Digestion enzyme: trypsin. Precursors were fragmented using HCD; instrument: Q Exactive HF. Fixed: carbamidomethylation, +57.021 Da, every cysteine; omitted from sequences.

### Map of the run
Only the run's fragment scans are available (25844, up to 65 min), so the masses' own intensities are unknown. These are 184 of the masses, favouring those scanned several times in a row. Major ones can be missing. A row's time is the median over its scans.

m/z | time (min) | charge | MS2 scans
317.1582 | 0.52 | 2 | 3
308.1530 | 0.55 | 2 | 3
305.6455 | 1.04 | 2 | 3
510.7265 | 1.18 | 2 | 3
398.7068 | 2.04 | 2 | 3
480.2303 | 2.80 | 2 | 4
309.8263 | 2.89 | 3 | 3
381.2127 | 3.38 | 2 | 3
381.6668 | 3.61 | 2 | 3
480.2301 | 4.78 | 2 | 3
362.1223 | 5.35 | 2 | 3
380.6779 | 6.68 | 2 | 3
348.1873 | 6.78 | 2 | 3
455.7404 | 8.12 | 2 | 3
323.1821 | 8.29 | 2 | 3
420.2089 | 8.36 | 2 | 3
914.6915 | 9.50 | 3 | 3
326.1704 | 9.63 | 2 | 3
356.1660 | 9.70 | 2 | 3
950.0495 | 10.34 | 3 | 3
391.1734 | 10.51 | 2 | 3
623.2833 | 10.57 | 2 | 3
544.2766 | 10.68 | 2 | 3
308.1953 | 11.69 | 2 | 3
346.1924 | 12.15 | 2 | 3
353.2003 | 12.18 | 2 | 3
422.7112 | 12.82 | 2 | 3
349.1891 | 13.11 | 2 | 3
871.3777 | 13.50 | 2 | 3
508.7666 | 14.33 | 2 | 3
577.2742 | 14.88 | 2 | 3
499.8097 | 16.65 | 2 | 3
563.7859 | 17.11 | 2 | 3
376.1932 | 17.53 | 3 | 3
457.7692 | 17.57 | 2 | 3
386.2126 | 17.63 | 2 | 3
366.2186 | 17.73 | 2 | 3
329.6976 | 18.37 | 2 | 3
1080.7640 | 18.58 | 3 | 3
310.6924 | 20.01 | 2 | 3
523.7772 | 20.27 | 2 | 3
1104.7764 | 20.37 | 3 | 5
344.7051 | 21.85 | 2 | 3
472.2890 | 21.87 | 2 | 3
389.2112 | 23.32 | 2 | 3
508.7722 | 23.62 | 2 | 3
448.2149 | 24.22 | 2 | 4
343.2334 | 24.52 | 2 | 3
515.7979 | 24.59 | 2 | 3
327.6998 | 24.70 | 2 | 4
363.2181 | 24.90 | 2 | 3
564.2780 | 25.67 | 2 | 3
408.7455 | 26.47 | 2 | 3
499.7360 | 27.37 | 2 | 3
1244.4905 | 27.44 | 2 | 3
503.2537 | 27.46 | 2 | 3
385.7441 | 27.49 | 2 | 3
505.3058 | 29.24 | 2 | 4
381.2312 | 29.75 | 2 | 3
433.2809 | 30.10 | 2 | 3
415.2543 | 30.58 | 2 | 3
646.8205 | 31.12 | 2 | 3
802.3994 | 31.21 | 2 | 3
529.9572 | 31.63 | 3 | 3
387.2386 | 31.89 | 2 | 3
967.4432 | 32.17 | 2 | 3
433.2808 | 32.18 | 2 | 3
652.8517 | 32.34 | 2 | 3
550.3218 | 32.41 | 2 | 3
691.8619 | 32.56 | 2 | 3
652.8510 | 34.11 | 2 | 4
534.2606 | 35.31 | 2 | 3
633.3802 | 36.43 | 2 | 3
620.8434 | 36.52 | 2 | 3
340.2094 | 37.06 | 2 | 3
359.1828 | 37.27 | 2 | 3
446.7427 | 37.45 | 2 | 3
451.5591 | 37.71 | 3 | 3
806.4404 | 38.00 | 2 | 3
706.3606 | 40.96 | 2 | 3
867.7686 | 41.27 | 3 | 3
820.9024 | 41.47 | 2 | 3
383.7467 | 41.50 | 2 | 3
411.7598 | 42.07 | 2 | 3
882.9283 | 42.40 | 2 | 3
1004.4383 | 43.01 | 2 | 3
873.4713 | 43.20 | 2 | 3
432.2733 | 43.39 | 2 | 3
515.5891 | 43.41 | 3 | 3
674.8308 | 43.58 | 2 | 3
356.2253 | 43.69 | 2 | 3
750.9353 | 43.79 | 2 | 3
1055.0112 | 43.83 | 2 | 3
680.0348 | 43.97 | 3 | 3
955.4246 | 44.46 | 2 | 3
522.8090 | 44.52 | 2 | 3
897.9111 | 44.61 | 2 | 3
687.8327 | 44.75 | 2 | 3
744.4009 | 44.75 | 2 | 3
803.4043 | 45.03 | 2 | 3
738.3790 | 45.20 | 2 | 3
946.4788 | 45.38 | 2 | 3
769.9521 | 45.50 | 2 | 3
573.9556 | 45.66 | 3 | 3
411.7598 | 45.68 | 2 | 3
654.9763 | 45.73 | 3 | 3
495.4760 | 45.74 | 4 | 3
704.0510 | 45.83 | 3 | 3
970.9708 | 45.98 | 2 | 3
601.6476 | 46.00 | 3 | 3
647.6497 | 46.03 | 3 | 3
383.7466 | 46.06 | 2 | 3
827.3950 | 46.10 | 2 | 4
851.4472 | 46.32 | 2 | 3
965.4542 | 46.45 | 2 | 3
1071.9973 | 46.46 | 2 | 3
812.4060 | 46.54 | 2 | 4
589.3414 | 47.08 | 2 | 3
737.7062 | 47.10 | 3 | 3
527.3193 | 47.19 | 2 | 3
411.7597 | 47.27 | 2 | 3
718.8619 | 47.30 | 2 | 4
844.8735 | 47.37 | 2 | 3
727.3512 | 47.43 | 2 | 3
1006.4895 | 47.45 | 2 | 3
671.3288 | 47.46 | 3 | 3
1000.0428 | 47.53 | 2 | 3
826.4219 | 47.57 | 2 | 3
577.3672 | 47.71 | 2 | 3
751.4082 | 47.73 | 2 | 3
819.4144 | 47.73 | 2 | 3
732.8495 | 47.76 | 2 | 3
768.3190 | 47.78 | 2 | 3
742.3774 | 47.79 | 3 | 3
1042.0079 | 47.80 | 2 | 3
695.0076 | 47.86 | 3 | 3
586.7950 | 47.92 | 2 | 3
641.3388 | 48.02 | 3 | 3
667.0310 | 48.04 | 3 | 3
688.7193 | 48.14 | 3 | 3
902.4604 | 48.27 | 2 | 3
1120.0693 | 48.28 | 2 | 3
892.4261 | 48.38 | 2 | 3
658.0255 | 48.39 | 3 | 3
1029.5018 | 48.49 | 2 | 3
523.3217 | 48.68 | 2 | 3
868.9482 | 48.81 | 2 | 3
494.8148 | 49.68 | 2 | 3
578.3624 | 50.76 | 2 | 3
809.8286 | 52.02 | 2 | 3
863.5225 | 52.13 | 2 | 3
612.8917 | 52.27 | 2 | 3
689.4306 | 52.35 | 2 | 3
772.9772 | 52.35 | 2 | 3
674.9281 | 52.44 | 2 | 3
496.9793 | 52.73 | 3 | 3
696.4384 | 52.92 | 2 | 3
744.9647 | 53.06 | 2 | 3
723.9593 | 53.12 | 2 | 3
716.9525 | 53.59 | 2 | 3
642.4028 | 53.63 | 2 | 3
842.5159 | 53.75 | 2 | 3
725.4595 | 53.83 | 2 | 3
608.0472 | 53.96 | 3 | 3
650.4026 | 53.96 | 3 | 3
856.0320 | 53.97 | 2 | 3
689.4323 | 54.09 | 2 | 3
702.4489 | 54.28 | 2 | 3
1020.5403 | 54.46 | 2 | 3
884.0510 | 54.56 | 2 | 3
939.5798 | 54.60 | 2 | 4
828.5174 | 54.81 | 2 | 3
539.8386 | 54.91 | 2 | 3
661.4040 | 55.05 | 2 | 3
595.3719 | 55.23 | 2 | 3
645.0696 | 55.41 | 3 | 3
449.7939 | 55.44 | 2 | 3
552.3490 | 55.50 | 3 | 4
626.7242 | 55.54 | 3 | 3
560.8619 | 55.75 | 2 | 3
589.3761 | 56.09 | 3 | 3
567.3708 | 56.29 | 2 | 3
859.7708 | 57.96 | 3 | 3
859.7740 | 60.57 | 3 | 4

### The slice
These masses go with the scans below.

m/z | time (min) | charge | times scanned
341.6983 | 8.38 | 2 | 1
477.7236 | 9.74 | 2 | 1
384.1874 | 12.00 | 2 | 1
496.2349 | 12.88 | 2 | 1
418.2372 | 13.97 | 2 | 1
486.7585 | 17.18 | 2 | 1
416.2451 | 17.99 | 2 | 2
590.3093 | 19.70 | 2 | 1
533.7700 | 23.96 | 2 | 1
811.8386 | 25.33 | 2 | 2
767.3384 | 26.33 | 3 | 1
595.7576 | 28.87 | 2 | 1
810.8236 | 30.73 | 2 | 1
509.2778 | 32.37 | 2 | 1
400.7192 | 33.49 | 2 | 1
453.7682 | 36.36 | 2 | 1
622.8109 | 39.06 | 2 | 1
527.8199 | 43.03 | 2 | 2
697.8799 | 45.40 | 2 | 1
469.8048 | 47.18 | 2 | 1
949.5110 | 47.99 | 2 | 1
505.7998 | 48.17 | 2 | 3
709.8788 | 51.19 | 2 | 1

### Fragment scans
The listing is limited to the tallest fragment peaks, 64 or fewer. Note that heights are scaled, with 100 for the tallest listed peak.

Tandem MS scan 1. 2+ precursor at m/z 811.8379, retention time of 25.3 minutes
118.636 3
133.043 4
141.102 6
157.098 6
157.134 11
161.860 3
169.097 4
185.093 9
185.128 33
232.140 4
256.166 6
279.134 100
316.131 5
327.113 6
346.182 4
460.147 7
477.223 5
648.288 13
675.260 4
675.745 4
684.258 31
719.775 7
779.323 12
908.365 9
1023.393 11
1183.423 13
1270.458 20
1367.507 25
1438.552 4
Peak assignments: y2 +GR = 232.140 | y3 +N = 346.182 | y4 +M = 477.223 | y6 +GN = 648.288 | y7 +M = 779.323 | y8 +E = 908.365 | y9 +D = 1023.393 | y10 +C = 1183.423 | y11 +S = 1270.458 | y12 +P = 1367.507 | y12++ = 684.258 | y13 +A = 1438.552 | y13++ = 719.775 | b2 +IA = 185.128 | b3 +A = 256.166 | y12-H2O++ = 675.260 | y12-NH3++ = 675.745 | a2 = 157.134 | AP-CO internal = 141.102 | PS-CO internal = 157.098 | AP internal = 169.097 | PS internal = 185.093 | PSCD internal = 460.147 | imm(C(cam)) = 133.043
ID: IAAPSCDEMGNMNGR (99%)

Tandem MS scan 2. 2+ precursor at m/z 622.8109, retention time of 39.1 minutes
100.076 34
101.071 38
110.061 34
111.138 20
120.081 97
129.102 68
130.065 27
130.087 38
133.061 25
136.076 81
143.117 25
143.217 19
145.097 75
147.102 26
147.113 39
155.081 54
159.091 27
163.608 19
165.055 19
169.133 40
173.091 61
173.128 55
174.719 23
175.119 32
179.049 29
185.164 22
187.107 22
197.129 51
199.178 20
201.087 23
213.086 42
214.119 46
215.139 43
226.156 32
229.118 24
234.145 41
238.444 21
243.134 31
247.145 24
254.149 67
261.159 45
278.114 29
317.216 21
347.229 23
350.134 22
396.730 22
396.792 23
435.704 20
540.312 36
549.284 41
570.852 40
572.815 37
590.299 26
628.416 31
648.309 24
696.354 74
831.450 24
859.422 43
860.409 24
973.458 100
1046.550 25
Peak assignments: y1 +K = 147.113 | y2 +S = 234.145 | y3 +L = 347.229 | y5 +SD = 549.284 | y6 +F = 696.354 | y7 +Y = 859.422 | y8 +N = 973.458 | b2 +AT = 173.091 | y1-H2O = 129.102 | y1-NH3 = 130.087 | b2-H2O = 155.081 | b3-H2O = 254.149 | a2 = 145.097 | FSD internal = 350.134 | imm(F) = 120.081 | imm(Y) = 136.076
ID: ATVNYFSDLSK (99%)

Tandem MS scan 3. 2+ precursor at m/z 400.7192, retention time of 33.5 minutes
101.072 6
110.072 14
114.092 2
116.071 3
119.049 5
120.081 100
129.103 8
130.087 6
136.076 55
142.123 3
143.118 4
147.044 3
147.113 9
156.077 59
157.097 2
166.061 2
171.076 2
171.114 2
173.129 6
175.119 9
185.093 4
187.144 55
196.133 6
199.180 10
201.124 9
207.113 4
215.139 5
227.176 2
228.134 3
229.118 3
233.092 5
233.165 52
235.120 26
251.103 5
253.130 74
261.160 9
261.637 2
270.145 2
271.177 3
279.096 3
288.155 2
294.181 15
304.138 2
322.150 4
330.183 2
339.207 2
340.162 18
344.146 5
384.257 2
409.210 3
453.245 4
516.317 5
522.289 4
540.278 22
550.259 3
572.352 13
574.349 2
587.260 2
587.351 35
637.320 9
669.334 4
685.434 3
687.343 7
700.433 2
Peak assignments: y1 +H = 156.077 | y2 +P = 253.130 | y3 +S = 340.162 | y4 +I = 453.245 | y5 +S = 540.278 | y6 +F = 687.343 | b2 +LF = 261.160 | y2-H2O = 235.120 | y3-H2O = 322.150 | y5-H2O++ = 261.637 | y6-H2O = 669.334 | b3-H2O = 330.183 | a2 = 233.165 | SP-CO internal = 157.097 | SI-CO internal = 173.129 | SP internal = 185.093 | SI internal = 201.124 | SIS-H2O internal = 270.145 | SIS internal = 288.155 | imm(H) = 110.072 | imm(F) = 120.081
ID: LFSISPH (99%)

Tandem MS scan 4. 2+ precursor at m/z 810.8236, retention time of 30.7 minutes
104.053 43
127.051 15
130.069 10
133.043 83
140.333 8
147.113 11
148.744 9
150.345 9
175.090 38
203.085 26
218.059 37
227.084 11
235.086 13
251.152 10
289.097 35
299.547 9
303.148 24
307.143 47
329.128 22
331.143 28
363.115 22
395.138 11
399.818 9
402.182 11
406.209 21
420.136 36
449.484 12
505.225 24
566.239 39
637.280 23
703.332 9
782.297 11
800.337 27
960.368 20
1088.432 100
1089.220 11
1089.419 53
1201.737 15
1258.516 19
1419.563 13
Peak assignments: y1 +K = 147.113 | y2 +C = 307.143 | y3 +V = 406.209 | y4 +C = 566.239 | y5 +A = 637.280 | y6 +Y = 800.337 | y7 +C = 960.368 | y9 +GA = 1088.432 | y11 +GI = 1258.516 | b2 +MA = 203.085 | b3 +C = 363.115 | b4 +G = 420.136 | a2 = 175.090 | CG internal = 218.059 | ACG internal = 289.097 | CGI internal = 331.143 | ACY internal = 395.138 | ACGI internal = 402.182 | imm(M) = 104.053 | imm(C(cam)) = 133.043
ID: MACGIGACYACVCK (99%)

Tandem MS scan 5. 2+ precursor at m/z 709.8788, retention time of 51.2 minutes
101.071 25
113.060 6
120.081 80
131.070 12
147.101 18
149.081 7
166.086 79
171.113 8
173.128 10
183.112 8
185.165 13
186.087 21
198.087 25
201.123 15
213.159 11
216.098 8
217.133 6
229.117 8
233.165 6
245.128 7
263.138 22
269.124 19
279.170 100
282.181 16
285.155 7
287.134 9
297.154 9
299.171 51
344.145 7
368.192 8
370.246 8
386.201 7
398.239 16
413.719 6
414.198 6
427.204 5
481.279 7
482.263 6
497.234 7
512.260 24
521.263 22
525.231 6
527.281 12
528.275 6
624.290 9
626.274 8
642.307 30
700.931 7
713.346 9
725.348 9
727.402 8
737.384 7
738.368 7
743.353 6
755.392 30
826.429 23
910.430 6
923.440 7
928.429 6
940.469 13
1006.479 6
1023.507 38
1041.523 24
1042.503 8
Peak assignments: y1 +F = 166.086 | y2 +L = 279.170 | b2 +LG = 171.113 | b3 +Q = 299.171 | b4 +V = 398.239 | b5 +E = 527.281 | b6 +D = 642.307 | b7 +I = 755.392 | b8 +A = 826.429 | b9 +N = 940.469 | b10 +T = 1041.523 | b7-H2O = 737.384 | b7-NH3 = 738.368 | b9-NH3 = 923.440 | b10-H2O = 1023.507 | a4 = 370.246 | a7 = 727.402 | TV-CO internal = 173.128 | TV-H2O internal = 183.112 | VL-CO internal = 185.165 | GQ internal = 186.087 | NT-H2O internal = 198.087 | TV internal = 201.123 | VL internal = 213.159 | NT internal = 216.098 | VE internal = 229.117 | ANT-H2O internal = 269.124 | GQV internal = 285.155 | ANT internal = 287.134 | VED internal = 344.145 | ANTV internal = 386.201 | GQVE internal = 414.198 | imm(Q) = 101.071 | imm(F) = 120.081
ID: LGQVEDIANTVLF (99%)

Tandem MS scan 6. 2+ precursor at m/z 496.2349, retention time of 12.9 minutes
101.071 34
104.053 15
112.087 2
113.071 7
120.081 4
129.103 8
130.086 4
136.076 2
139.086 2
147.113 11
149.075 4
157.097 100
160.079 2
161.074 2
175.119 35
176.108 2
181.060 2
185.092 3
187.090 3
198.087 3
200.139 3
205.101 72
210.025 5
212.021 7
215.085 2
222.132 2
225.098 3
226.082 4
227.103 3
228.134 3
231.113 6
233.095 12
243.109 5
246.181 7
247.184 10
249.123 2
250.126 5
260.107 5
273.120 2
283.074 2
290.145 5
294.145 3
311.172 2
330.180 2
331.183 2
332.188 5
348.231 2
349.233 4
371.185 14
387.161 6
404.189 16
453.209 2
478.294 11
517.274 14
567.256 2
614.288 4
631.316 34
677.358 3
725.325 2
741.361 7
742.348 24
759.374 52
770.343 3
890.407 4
Peak assignments: y1 +R = 175.119 | y2 +D = 290.145 | y3 +N = 404.189 | y4 +L = 517.274 | y5 +N = 631.316 | y6 +Q = 759.374 | y7 +M = 890.407 | b2 +TM = 233.095 | y2-NH3 = 273.120 | y3-NH3 = 387.161 | y5-NH3 = 614.288 | y6-H2O = 741.361 | y6-NH3 = 742.348 | y6-H2O++ = 371.185 | b2-H2O = 215.085 | a2 = 205.101 | NL-CO internal = 200.139 | NL internal = 228.134 | QN internal = 243.109 | MQ internal = 260.107 | imm(Q) = 101.071 | imm(M) = 104.053 | imm(R-NH3) = 112.087
ID: TMQNLNDR (99%)

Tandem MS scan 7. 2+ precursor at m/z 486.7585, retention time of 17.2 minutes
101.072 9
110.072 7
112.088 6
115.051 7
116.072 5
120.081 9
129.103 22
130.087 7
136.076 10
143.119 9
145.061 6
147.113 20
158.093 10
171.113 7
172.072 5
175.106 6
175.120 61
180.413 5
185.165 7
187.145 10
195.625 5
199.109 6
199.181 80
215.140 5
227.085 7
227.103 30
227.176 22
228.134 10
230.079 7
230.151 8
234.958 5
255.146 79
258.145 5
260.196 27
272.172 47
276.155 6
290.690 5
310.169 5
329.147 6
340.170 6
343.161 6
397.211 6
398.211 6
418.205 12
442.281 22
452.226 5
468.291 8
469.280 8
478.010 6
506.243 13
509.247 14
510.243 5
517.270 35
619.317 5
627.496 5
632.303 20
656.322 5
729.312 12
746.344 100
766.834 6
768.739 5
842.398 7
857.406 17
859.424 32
Peak assignments: y1 +R = 175.120 | y3 +QD = 418.205 | y4 +V = 517.270 | y5 +D = 632.303 | y6 +N = 746.344 | y7 +L = 859.424 | b2 +IL = 227.176 | y1-NH3 = 158.093 | y6-NH3 = 729.312 | y7-NH3 = 842.398 | a2 = 199.181 | LN internal = 228.134 | ND internal = 230.079 | NDV internal = 329.147 | LND internal = 343.161 | imm(Q) = 101.072 | imm(R-NH3) = 112.088
ID: ILNDVQDR (98%)

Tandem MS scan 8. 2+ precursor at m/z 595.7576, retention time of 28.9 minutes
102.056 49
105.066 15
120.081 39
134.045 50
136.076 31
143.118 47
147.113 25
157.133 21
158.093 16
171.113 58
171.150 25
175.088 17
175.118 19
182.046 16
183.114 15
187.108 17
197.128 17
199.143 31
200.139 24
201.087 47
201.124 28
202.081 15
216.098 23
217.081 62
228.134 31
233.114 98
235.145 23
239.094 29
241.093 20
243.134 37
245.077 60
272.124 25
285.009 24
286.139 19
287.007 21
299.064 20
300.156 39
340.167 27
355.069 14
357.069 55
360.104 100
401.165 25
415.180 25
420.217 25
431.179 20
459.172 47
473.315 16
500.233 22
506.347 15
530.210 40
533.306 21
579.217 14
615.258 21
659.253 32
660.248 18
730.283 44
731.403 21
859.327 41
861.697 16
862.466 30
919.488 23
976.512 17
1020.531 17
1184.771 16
Peak assignments: y1 +D = 134.045 | y2 +V = 233.114 | b2 +DE = 245.077 | b3 +D = 360.104 | b4 +V = 459.172 | b5 +A = 530.210 | b6 +E = 659.253 | b7 +A = 730.283 | b8 +E = 859.327 | a2 = 217.081 | a4 = 431.179 | AEA internal = 272.124 | DVA internal = 286.139 | VAE internal = 300.156 | AEAE internal = 401.165 | EDVA internal = 415.180 | imm(E) = 102.056
ID: DEDVAEAEVVD (99%)
Apparently also in the isolation window: VATGTDLLSGTR [z=2] - b2 = 171.113 | y1 = 175.118 | y5 = 533.306 | y8 = 862.466 | y9 = 919.488 | y10 = 1020.531

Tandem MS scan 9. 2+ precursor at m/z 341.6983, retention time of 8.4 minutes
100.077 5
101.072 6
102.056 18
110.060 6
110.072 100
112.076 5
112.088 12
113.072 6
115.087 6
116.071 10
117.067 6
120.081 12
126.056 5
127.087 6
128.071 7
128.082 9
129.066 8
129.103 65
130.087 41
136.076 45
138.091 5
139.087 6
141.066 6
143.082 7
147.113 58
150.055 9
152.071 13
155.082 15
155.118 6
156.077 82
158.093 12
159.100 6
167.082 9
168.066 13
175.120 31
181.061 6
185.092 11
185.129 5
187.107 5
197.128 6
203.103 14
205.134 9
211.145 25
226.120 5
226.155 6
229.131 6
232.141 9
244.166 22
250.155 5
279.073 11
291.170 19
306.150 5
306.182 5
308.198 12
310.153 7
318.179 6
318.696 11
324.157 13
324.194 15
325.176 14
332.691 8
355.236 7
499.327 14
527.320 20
Peak assignments: none made
ID: unassigned

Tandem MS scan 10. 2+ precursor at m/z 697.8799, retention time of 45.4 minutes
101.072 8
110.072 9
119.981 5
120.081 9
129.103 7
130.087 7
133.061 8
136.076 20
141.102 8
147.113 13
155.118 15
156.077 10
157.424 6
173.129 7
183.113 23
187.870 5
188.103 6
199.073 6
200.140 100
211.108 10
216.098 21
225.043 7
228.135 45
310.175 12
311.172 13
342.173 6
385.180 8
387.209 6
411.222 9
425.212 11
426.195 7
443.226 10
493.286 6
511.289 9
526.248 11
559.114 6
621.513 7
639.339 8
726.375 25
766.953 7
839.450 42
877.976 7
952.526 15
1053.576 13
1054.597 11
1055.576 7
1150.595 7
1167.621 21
Peak assignments: y1 +K = 147.113 | y2 +Y = 310.175 | y3 +T = 411.222 | y4 +D = 526.248 | y5 +I = 639.339 | y6 +S = 726.375 | y7 +I = 839.450 | y8 +I = 952.526 | y9 +T = 1053.576 | y10 +N = 1167.621 | b2 +NL = 228.135 | b3 +N = 342.173 | b4 +T = 443.226 | y1-H2O = 129.103 | y1-NH3 = 130.087 | y10-NH3 = 1150.595 | b2-NH3 = 211.108 | b4-H2O = 425.212 | b4-NH3 = 426.195 | a2 = 200.140 | NT-CO internal = 188.103 | NT internal = 216.098 | imm(Y) = 136.076
ID: NLNTIISIDTYK (99%)

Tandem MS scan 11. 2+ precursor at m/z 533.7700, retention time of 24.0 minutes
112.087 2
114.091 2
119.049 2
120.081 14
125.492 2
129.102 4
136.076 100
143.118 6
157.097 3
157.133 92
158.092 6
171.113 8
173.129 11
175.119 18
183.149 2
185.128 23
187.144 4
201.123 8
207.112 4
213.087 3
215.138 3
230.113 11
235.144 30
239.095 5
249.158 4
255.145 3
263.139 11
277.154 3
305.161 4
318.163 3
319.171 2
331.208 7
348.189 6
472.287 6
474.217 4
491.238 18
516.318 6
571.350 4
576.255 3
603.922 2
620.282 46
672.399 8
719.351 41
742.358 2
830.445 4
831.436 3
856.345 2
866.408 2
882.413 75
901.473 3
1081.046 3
Peak assignments: y1 +R = 175.119 | y3 +GV = 331.208 | y4 +C = 491.238 | y5 +E = 620.282 | y6 +V = 719.351 | y7 +Y = 882.413 | b2 +AI = 185.128 | b3 +Y = 348.189 | y1-NH3 = 158.092 | y4-NH3 = 474.217 | a2 = 157.133 | GV-CO internal = 129.102 | GV internal = 157.097 | YV-CO internal = 235.144 | IY-CO internal = 249.158 | YV internal = 263.139 | IY internal = 277.154 | imm(R-NH3) = 112.087 | imm(Y) = 136.076
ID: AIYVECGVR (99%)

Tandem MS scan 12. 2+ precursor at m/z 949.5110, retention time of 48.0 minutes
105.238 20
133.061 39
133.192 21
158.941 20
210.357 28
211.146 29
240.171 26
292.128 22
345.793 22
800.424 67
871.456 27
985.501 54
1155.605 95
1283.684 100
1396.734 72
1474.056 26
Peak assignments: y8 = 871.456 | y9 +N = 985.501 | y11 +GL = 1155.605 | y13 +IQ = 1396.734 | b3 +AYG = 292.128 | b8 = 800.424
ID: AYGPIIQGLNAPVNDLSR (90%)

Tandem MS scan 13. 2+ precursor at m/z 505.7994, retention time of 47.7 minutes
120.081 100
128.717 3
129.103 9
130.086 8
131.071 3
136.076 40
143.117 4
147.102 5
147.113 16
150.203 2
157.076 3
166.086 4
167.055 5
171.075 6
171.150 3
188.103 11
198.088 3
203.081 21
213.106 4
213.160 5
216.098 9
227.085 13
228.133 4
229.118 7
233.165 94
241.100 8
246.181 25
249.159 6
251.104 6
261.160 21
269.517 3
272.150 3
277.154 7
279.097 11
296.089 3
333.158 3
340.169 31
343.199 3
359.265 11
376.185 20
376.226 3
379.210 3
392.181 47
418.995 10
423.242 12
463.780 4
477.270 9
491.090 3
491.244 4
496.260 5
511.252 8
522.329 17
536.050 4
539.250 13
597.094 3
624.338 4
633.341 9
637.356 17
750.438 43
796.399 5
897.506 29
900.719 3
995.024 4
Peak assignments: y1 +K = 147.113 | y2 +V = 246.181 | y3 +I = 359.265 | y4 +Y = 522.329 | y5 +D = 637.356 | y6 +I = 750.438 | y7 +F = 897.506 | b2 +IF = 261.160 | y1-H2O = 129.103 | y1-NH3 = 130.086 | a2 = 233.165 | IV internal = 213.160 | ID internal = 229.118 | YI-CO internal = 249.159 | DY-CO internal = 251.104 | YI internal = 277.154 | DY internal = 279.097 | FID internal = 376.185 | IDY internal = 392.181 | FIDY internal = 539.250 | imm(F) = 120.081 | imm(Y) = 136.076
ID: IFIDYIVK (99%)

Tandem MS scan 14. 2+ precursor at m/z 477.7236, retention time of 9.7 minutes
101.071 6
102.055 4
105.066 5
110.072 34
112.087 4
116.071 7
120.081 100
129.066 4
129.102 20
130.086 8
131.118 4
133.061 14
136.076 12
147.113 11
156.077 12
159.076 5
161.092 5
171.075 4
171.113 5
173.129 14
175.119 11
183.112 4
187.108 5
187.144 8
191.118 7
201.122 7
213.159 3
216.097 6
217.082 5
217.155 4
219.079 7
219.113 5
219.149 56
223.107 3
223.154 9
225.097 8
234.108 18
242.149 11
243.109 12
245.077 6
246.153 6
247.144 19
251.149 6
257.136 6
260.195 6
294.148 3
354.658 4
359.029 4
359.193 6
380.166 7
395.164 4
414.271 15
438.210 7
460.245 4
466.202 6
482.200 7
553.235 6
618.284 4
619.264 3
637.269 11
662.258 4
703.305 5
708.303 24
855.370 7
Peak assignments: y1 +H = 156.077 | y2 +S = 243.109 | y3 +H = 380.166 | y6 +GAE = 637.269 | y7 +A = 708.303 | y7++ = 354.658 | y8 +F = 855.370 | b2 +VF = 247.144 | y2-H2O = 225.097 | y6-H2O = 619.264 | a2 = 219.149 | AG-CO internal = 101.071 | AG internal = 129.066 | FA-CO internal = 191.118 | FA internal = 219.113 | imm(E) = 102.055 | imm(H) = 110.072 | imm(F) = 120.081
ID: VFAGAEHSH (99%)

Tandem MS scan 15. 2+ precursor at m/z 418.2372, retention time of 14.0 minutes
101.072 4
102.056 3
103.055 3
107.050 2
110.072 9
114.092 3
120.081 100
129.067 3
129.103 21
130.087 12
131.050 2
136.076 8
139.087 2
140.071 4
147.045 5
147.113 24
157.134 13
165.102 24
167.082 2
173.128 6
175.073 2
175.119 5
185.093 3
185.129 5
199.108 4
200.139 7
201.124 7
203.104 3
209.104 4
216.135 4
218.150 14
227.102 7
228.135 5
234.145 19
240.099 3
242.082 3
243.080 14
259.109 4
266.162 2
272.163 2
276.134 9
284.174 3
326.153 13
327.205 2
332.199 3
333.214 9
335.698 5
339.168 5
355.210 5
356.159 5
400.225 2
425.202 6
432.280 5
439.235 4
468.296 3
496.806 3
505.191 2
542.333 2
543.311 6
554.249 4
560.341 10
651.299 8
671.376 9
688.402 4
Peak assignments: y1 +K = 147.113 | y2 +S = 234.145 | y3 +V = 333.214 | y4 +V = 432.280 | y5 +Q = 560.341 | y6 +Q = 688.402 | b2 +FQ = 276.134 | y1-H2O = 129.103 | y1-NH3 = 130.087 | y2-H2O = 216.135 | y5-H2O = 542.333 | y5-NH3 = 543.311 | y5-NH3++ = 272.163 | y6-NH3 = 671.376 | y6-H2O++ = 335.698 | b2-NH3 = 259.109 | QV-CO internal = 200.139 | QV internal = 228.135 | QVV internal = 327.205 | imm(Q) = 101.072 | imm(F) = 120.081
ID: FQQVVSK (99%)

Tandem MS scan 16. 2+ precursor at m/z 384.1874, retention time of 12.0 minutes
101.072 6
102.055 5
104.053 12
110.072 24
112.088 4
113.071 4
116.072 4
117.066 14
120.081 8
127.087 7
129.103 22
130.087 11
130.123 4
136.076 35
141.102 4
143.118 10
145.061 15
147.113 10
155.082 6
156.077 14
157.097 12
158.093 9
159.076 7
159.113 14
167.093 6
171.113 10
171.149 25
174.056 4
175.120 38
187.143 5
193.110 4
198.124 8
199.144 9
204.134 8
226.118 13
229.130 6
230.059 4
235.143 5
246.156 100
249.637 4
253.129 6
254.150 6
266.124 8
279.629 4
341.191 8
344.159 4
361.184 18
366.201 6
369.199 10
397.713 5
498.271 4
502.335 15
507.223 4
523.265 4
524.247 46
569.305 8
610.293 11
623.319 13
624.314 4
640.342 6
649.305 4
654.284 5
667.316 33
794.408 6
Peak assignments: y1 +R = 175.120 | y2 +A = 246.156 | y3 +D = 361.184 | y4 +Y = 524.247 | y5 +V = 623.319 | b2 +GS = 145.061 | y1-NH3 = 158.093 | y2-NH3 = 229.130 | y3-NH3 = 344.159 | y4-NH3 = 507.223 | b3-H2O = 226.118 | a2 = 117.066 | imm(R-NH3) = 112.088 | imm(Y) = 136.076
ID: GSVYDAR (98%)

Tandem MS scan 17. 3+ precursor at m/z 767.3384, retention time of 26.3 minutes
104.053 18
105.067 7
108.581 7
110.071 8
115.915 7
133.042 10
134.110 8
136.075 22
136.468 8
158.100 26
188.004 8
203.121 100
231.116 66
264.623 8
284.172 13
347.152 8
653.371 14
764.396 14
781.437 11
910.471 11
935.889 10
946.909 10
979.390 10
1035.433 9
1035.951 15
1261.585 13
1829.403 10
Peak assignments: y2 +HK = 284.172 | y6 = 653.371 | y7 +Q = 781.437 | y8 +E = 910.471 | b2 +MV = 231.116 | a2 = 203.121 | imm(M) = 104.053 | imm(H) = 110.071 | imm(C(cam)) = 133.042 | imm(Y) = 136.075
ID: MVISCDM(+15.99)GETSYEQGNVVHK (90%)

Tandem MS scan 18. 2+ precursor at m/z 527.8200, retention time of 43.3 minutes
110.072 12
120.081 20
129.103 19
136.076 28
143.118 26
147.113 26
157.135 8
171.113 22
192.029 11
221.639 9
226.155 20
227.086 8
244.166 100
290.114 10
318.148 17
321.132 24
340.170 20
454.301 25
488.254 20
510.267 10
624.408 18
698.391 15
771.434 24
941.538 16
Peak assignments: y1 +K = 147.113 | y2 +P = 244.166 | y4 +PI = 454.301 | y6 +GI = 624.408 | y7 +M(+15.99) = 771.434 | y9 +GI = 941.538 | b2 +IG = 171.113 | b5 +IM(+15.99)G = 488.254 | b7 +IP = 698.391 | y1-H2O = 129.103 | y2-H2O = 226.155 | a2 = 143.118 | GIM(+15.99) internal = 318.148
ID: IGIM(+15.99)GIPIPK (99%)

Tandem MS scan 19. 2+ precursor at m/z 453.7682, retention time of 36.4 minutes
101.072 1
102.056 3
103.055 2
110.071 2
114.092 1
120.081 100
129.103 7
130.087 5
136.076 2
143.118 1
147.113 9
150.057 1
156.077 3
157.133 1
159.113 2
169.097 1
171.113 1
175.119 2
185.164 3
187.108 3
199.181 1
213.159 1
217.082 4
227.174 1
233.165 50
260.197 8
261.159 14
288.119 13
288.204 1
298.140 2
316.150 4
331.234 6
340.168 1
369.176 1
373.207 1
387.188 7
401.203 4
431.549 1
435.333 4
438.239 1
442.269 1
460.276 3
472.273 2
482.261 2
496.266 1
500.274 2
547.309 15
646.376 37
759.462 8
Peak assignments: y1 +K = 147.113 | y2 +L = 260.197 | y3 +A = 331.234 | y4 +E = 460.276 | y5 +S = 547.309 | y6 +V = 646.376 | y7 +L = 759.462 | b2 +FL = 261.159 | y1-H2O = 129.103 | y1-NH3 = 130.087 | y4-H2O = 442.269 | a2 = 233.165 | VS-CO internal = 159.113 | VS-H2O internal = 169.097 | LV-CO internal = 185.164 | VS internal = 187.108 | LV internal = 213.159 | SE internal = 217.082 | SEA internal = 288.119 | VSE-H2O internal = 298.140 | VSE internal = 316.150 | VSEA internal = 387.188 | SEAL internal = 401.203 | imm(E) = 102.056 | imm(F) = 120.081
ID: FLVSEALK (99%)

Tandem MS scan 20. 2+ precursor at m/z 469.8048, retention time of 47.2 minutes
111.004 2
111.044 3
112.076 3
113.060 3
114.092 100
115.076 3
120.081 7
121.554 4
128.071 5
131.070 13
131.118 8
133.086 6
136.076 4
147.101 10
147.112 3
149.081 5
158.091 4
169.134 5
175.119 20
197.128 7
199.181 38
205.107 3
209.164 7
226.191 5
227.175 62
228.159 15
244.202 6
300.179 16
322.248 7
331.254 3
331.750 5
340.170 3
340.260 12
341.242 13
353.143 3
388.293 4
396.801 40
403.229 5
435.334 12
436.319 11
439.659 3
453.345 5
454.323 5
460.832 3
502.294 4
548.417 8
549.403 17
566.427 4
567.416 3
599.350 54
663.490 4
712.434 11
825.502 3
Peak assignments: y1 +R = 175.119 | y3 +LD = 403.229 | y4 +V = 502.294 | y5 +P = 599.350 | y5++ = 300.179 | y6 +I = 712.434 | b2 +IL = 227.175 | b3 +I = 340.260 | y1-NH3 = 158.091 | b2-H2O = 209.164 | b3-H2O = 322.248 | a2 = 199.181
ID: ILIPVLDR (98%)

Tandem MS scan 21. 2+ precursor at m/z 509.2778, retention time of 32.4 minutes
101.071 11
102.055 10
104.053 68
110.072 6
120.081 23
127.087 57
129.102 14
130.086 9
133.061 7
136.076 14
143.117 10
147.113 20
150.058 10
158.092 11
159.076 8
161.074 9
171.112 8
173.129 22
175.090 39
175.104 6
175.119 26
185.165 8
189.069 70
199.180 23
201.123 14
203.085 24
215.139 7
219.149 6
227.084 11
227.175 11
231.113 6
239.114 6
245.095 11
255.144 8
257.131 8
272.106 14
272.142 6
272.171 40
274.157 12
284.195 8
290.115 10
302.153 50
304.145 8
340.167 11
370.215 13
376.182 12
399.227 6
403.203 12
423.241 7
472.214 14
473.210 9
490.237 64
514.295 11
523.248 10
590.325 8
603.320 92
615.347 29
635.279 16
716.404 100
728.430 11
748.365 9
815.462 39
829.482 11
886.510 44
Peak assignments: y1 +R = 175.119 | y3 +NN = 403.203 | y4 +S = 490.237 | y5 +L = 603.320 | y6 +L = 716.404 | y7 +I = 829.482 | y8 +G = 886.510 | b2 +MG = 189.069 | b3 +I = 302.153 | b6 +LLS = 615.347 | y1-NH3 = 158.092 | y4-NH3 = 473.210 | a2 = 161.074 | a3 = 274.157 | GI-CO internal = 143.117 | GI internal = 171.112 | LS-CO internal = 173.129 | IL-CO internal = 199.180 | LS internal = 201.123 | IL internal = 227.175 | GIL internal = 284.195 | imm(M) = 104.053
ID: MGILLSNNR (99%)

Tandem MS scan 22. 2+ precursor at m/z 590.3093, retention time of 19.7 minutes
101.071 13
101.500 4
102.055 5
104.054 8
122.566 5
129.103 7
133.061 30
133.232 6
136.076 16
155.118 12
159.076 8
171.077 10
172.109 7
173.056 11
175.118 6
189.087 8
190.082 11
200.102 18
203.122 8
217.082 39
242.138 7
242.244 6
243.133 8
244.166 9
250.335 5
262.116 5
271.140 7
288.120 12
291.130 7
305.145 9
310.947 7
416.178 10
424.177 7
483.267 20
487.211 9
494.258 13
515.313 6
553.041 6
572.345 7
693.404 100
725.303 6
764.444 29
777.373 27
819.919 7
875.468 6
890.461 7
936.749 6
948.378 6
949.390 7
Peak assignments: y1 +R = 175.118 | y5 = 483.267 | y7 +PL = 693.404 | y8 +A = 764.444 | b2 +TD = 217.082 | b3 +A = 288.120 | b4 +Q = 416.178 | b5 +A = 487.211 | y9-NH3 = 875.468 | b8-NH3 = 777.373 | a2 = 189.087 | AQ-CO internal = 172.109 | AQ internal = 200.102 | AQA internal = 271.140 | imm(Q) = 101.071
ID: TDAQAPLPGGPR (99%)

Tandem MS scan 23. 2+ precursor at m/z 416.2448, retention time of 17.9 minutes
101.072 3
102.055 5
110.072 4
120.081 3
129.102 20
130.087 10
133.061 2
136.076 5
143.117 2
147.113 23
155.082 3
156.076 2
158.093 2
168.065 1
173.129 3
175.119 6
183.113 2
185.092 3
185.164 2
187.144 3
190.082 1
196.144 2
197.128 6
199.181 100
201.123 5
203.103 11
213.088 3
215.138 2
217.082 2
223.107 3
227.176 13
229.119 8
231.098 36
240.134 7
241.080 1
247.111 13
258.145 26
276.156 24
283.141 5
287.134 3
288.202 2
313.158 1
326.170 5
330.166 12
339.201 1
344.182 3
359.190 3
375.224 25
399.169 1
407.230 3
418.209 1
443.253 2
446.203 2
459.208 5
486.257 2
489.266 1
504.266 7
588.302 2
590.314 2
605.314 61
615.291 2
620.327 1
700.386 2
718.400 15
Peak assignments: y1 +K = 147.113 | y2 +E = 276.156 | y3 +V = 375.224 | y4 +E = 504.266 | y5 +T = 605.314 | y6 +I = 718.400 | b2 +LI = 227.176 | y1-H2O = 129.102 | y1-NH3 = 130.087 | y2-H2O = 258.145 | y4-H2O = 486.257 | y6-H2O = 700.386 | a2 = 199.181 | IT-CO internal = 187.144 | IT-H2O internal = 197.128 | EV-CO internal = 201.123 | TE-CO internal = 203.103 | TE-H2O internal = 213.088 | IT internal = 215.138 | EV internal = 229.119 | TE internal = 231.098 | ITE-H2O internal = 326.170 | TEV internal = 330.166 | ITE internal = 344.182 | ITEV internal = 443.253 | TEVE internal = 459.208 | imm(E) = 102.055
ID: LITEVEK (99%)

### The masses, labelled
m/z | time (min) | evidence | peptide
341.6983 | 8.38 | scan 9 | no label
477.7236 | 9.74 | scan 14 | VFAGAEHSH
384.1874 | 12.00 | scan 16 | GSVYDAR
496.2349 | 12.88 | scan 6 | TMQNLNDR
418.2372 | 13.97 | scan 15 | FQQVVSK
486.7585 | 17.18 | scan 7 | ILNDVQDR
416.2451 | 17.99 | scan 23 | LITEVEK
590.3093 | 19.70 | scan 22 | TDAQAPLPGGPR
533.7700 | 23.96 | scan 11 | AIYVECGVR
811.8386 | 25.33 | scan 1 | IAAPSCDEMGNMNGR
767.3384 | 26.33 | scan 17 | MVISCDM(+15.99)GETSYEQGNVVHK
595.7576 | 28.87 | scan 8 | DEDVAEAEVVD
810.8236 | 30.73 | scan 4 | MACGIGACYACVCK
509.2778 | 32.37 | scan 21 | MGILLSNNR
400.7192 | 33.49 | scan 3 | LFSISPH
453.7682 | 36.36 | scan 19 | FLVSEALK
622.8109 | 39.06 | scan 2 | ATVNYFSDLSK
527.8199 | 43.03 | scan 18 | IGIM(+15.99)GIPIPK
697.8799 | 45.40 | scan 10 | NLNTIISIDTYK
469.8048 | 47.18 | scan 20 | ILIPVLDR
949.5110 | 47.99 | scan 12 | AYGPIIQGLNAPVNDLSR
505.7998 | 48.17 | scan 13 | IFIDYIVK
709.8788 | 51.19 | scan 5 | LGQVEDIANTVLF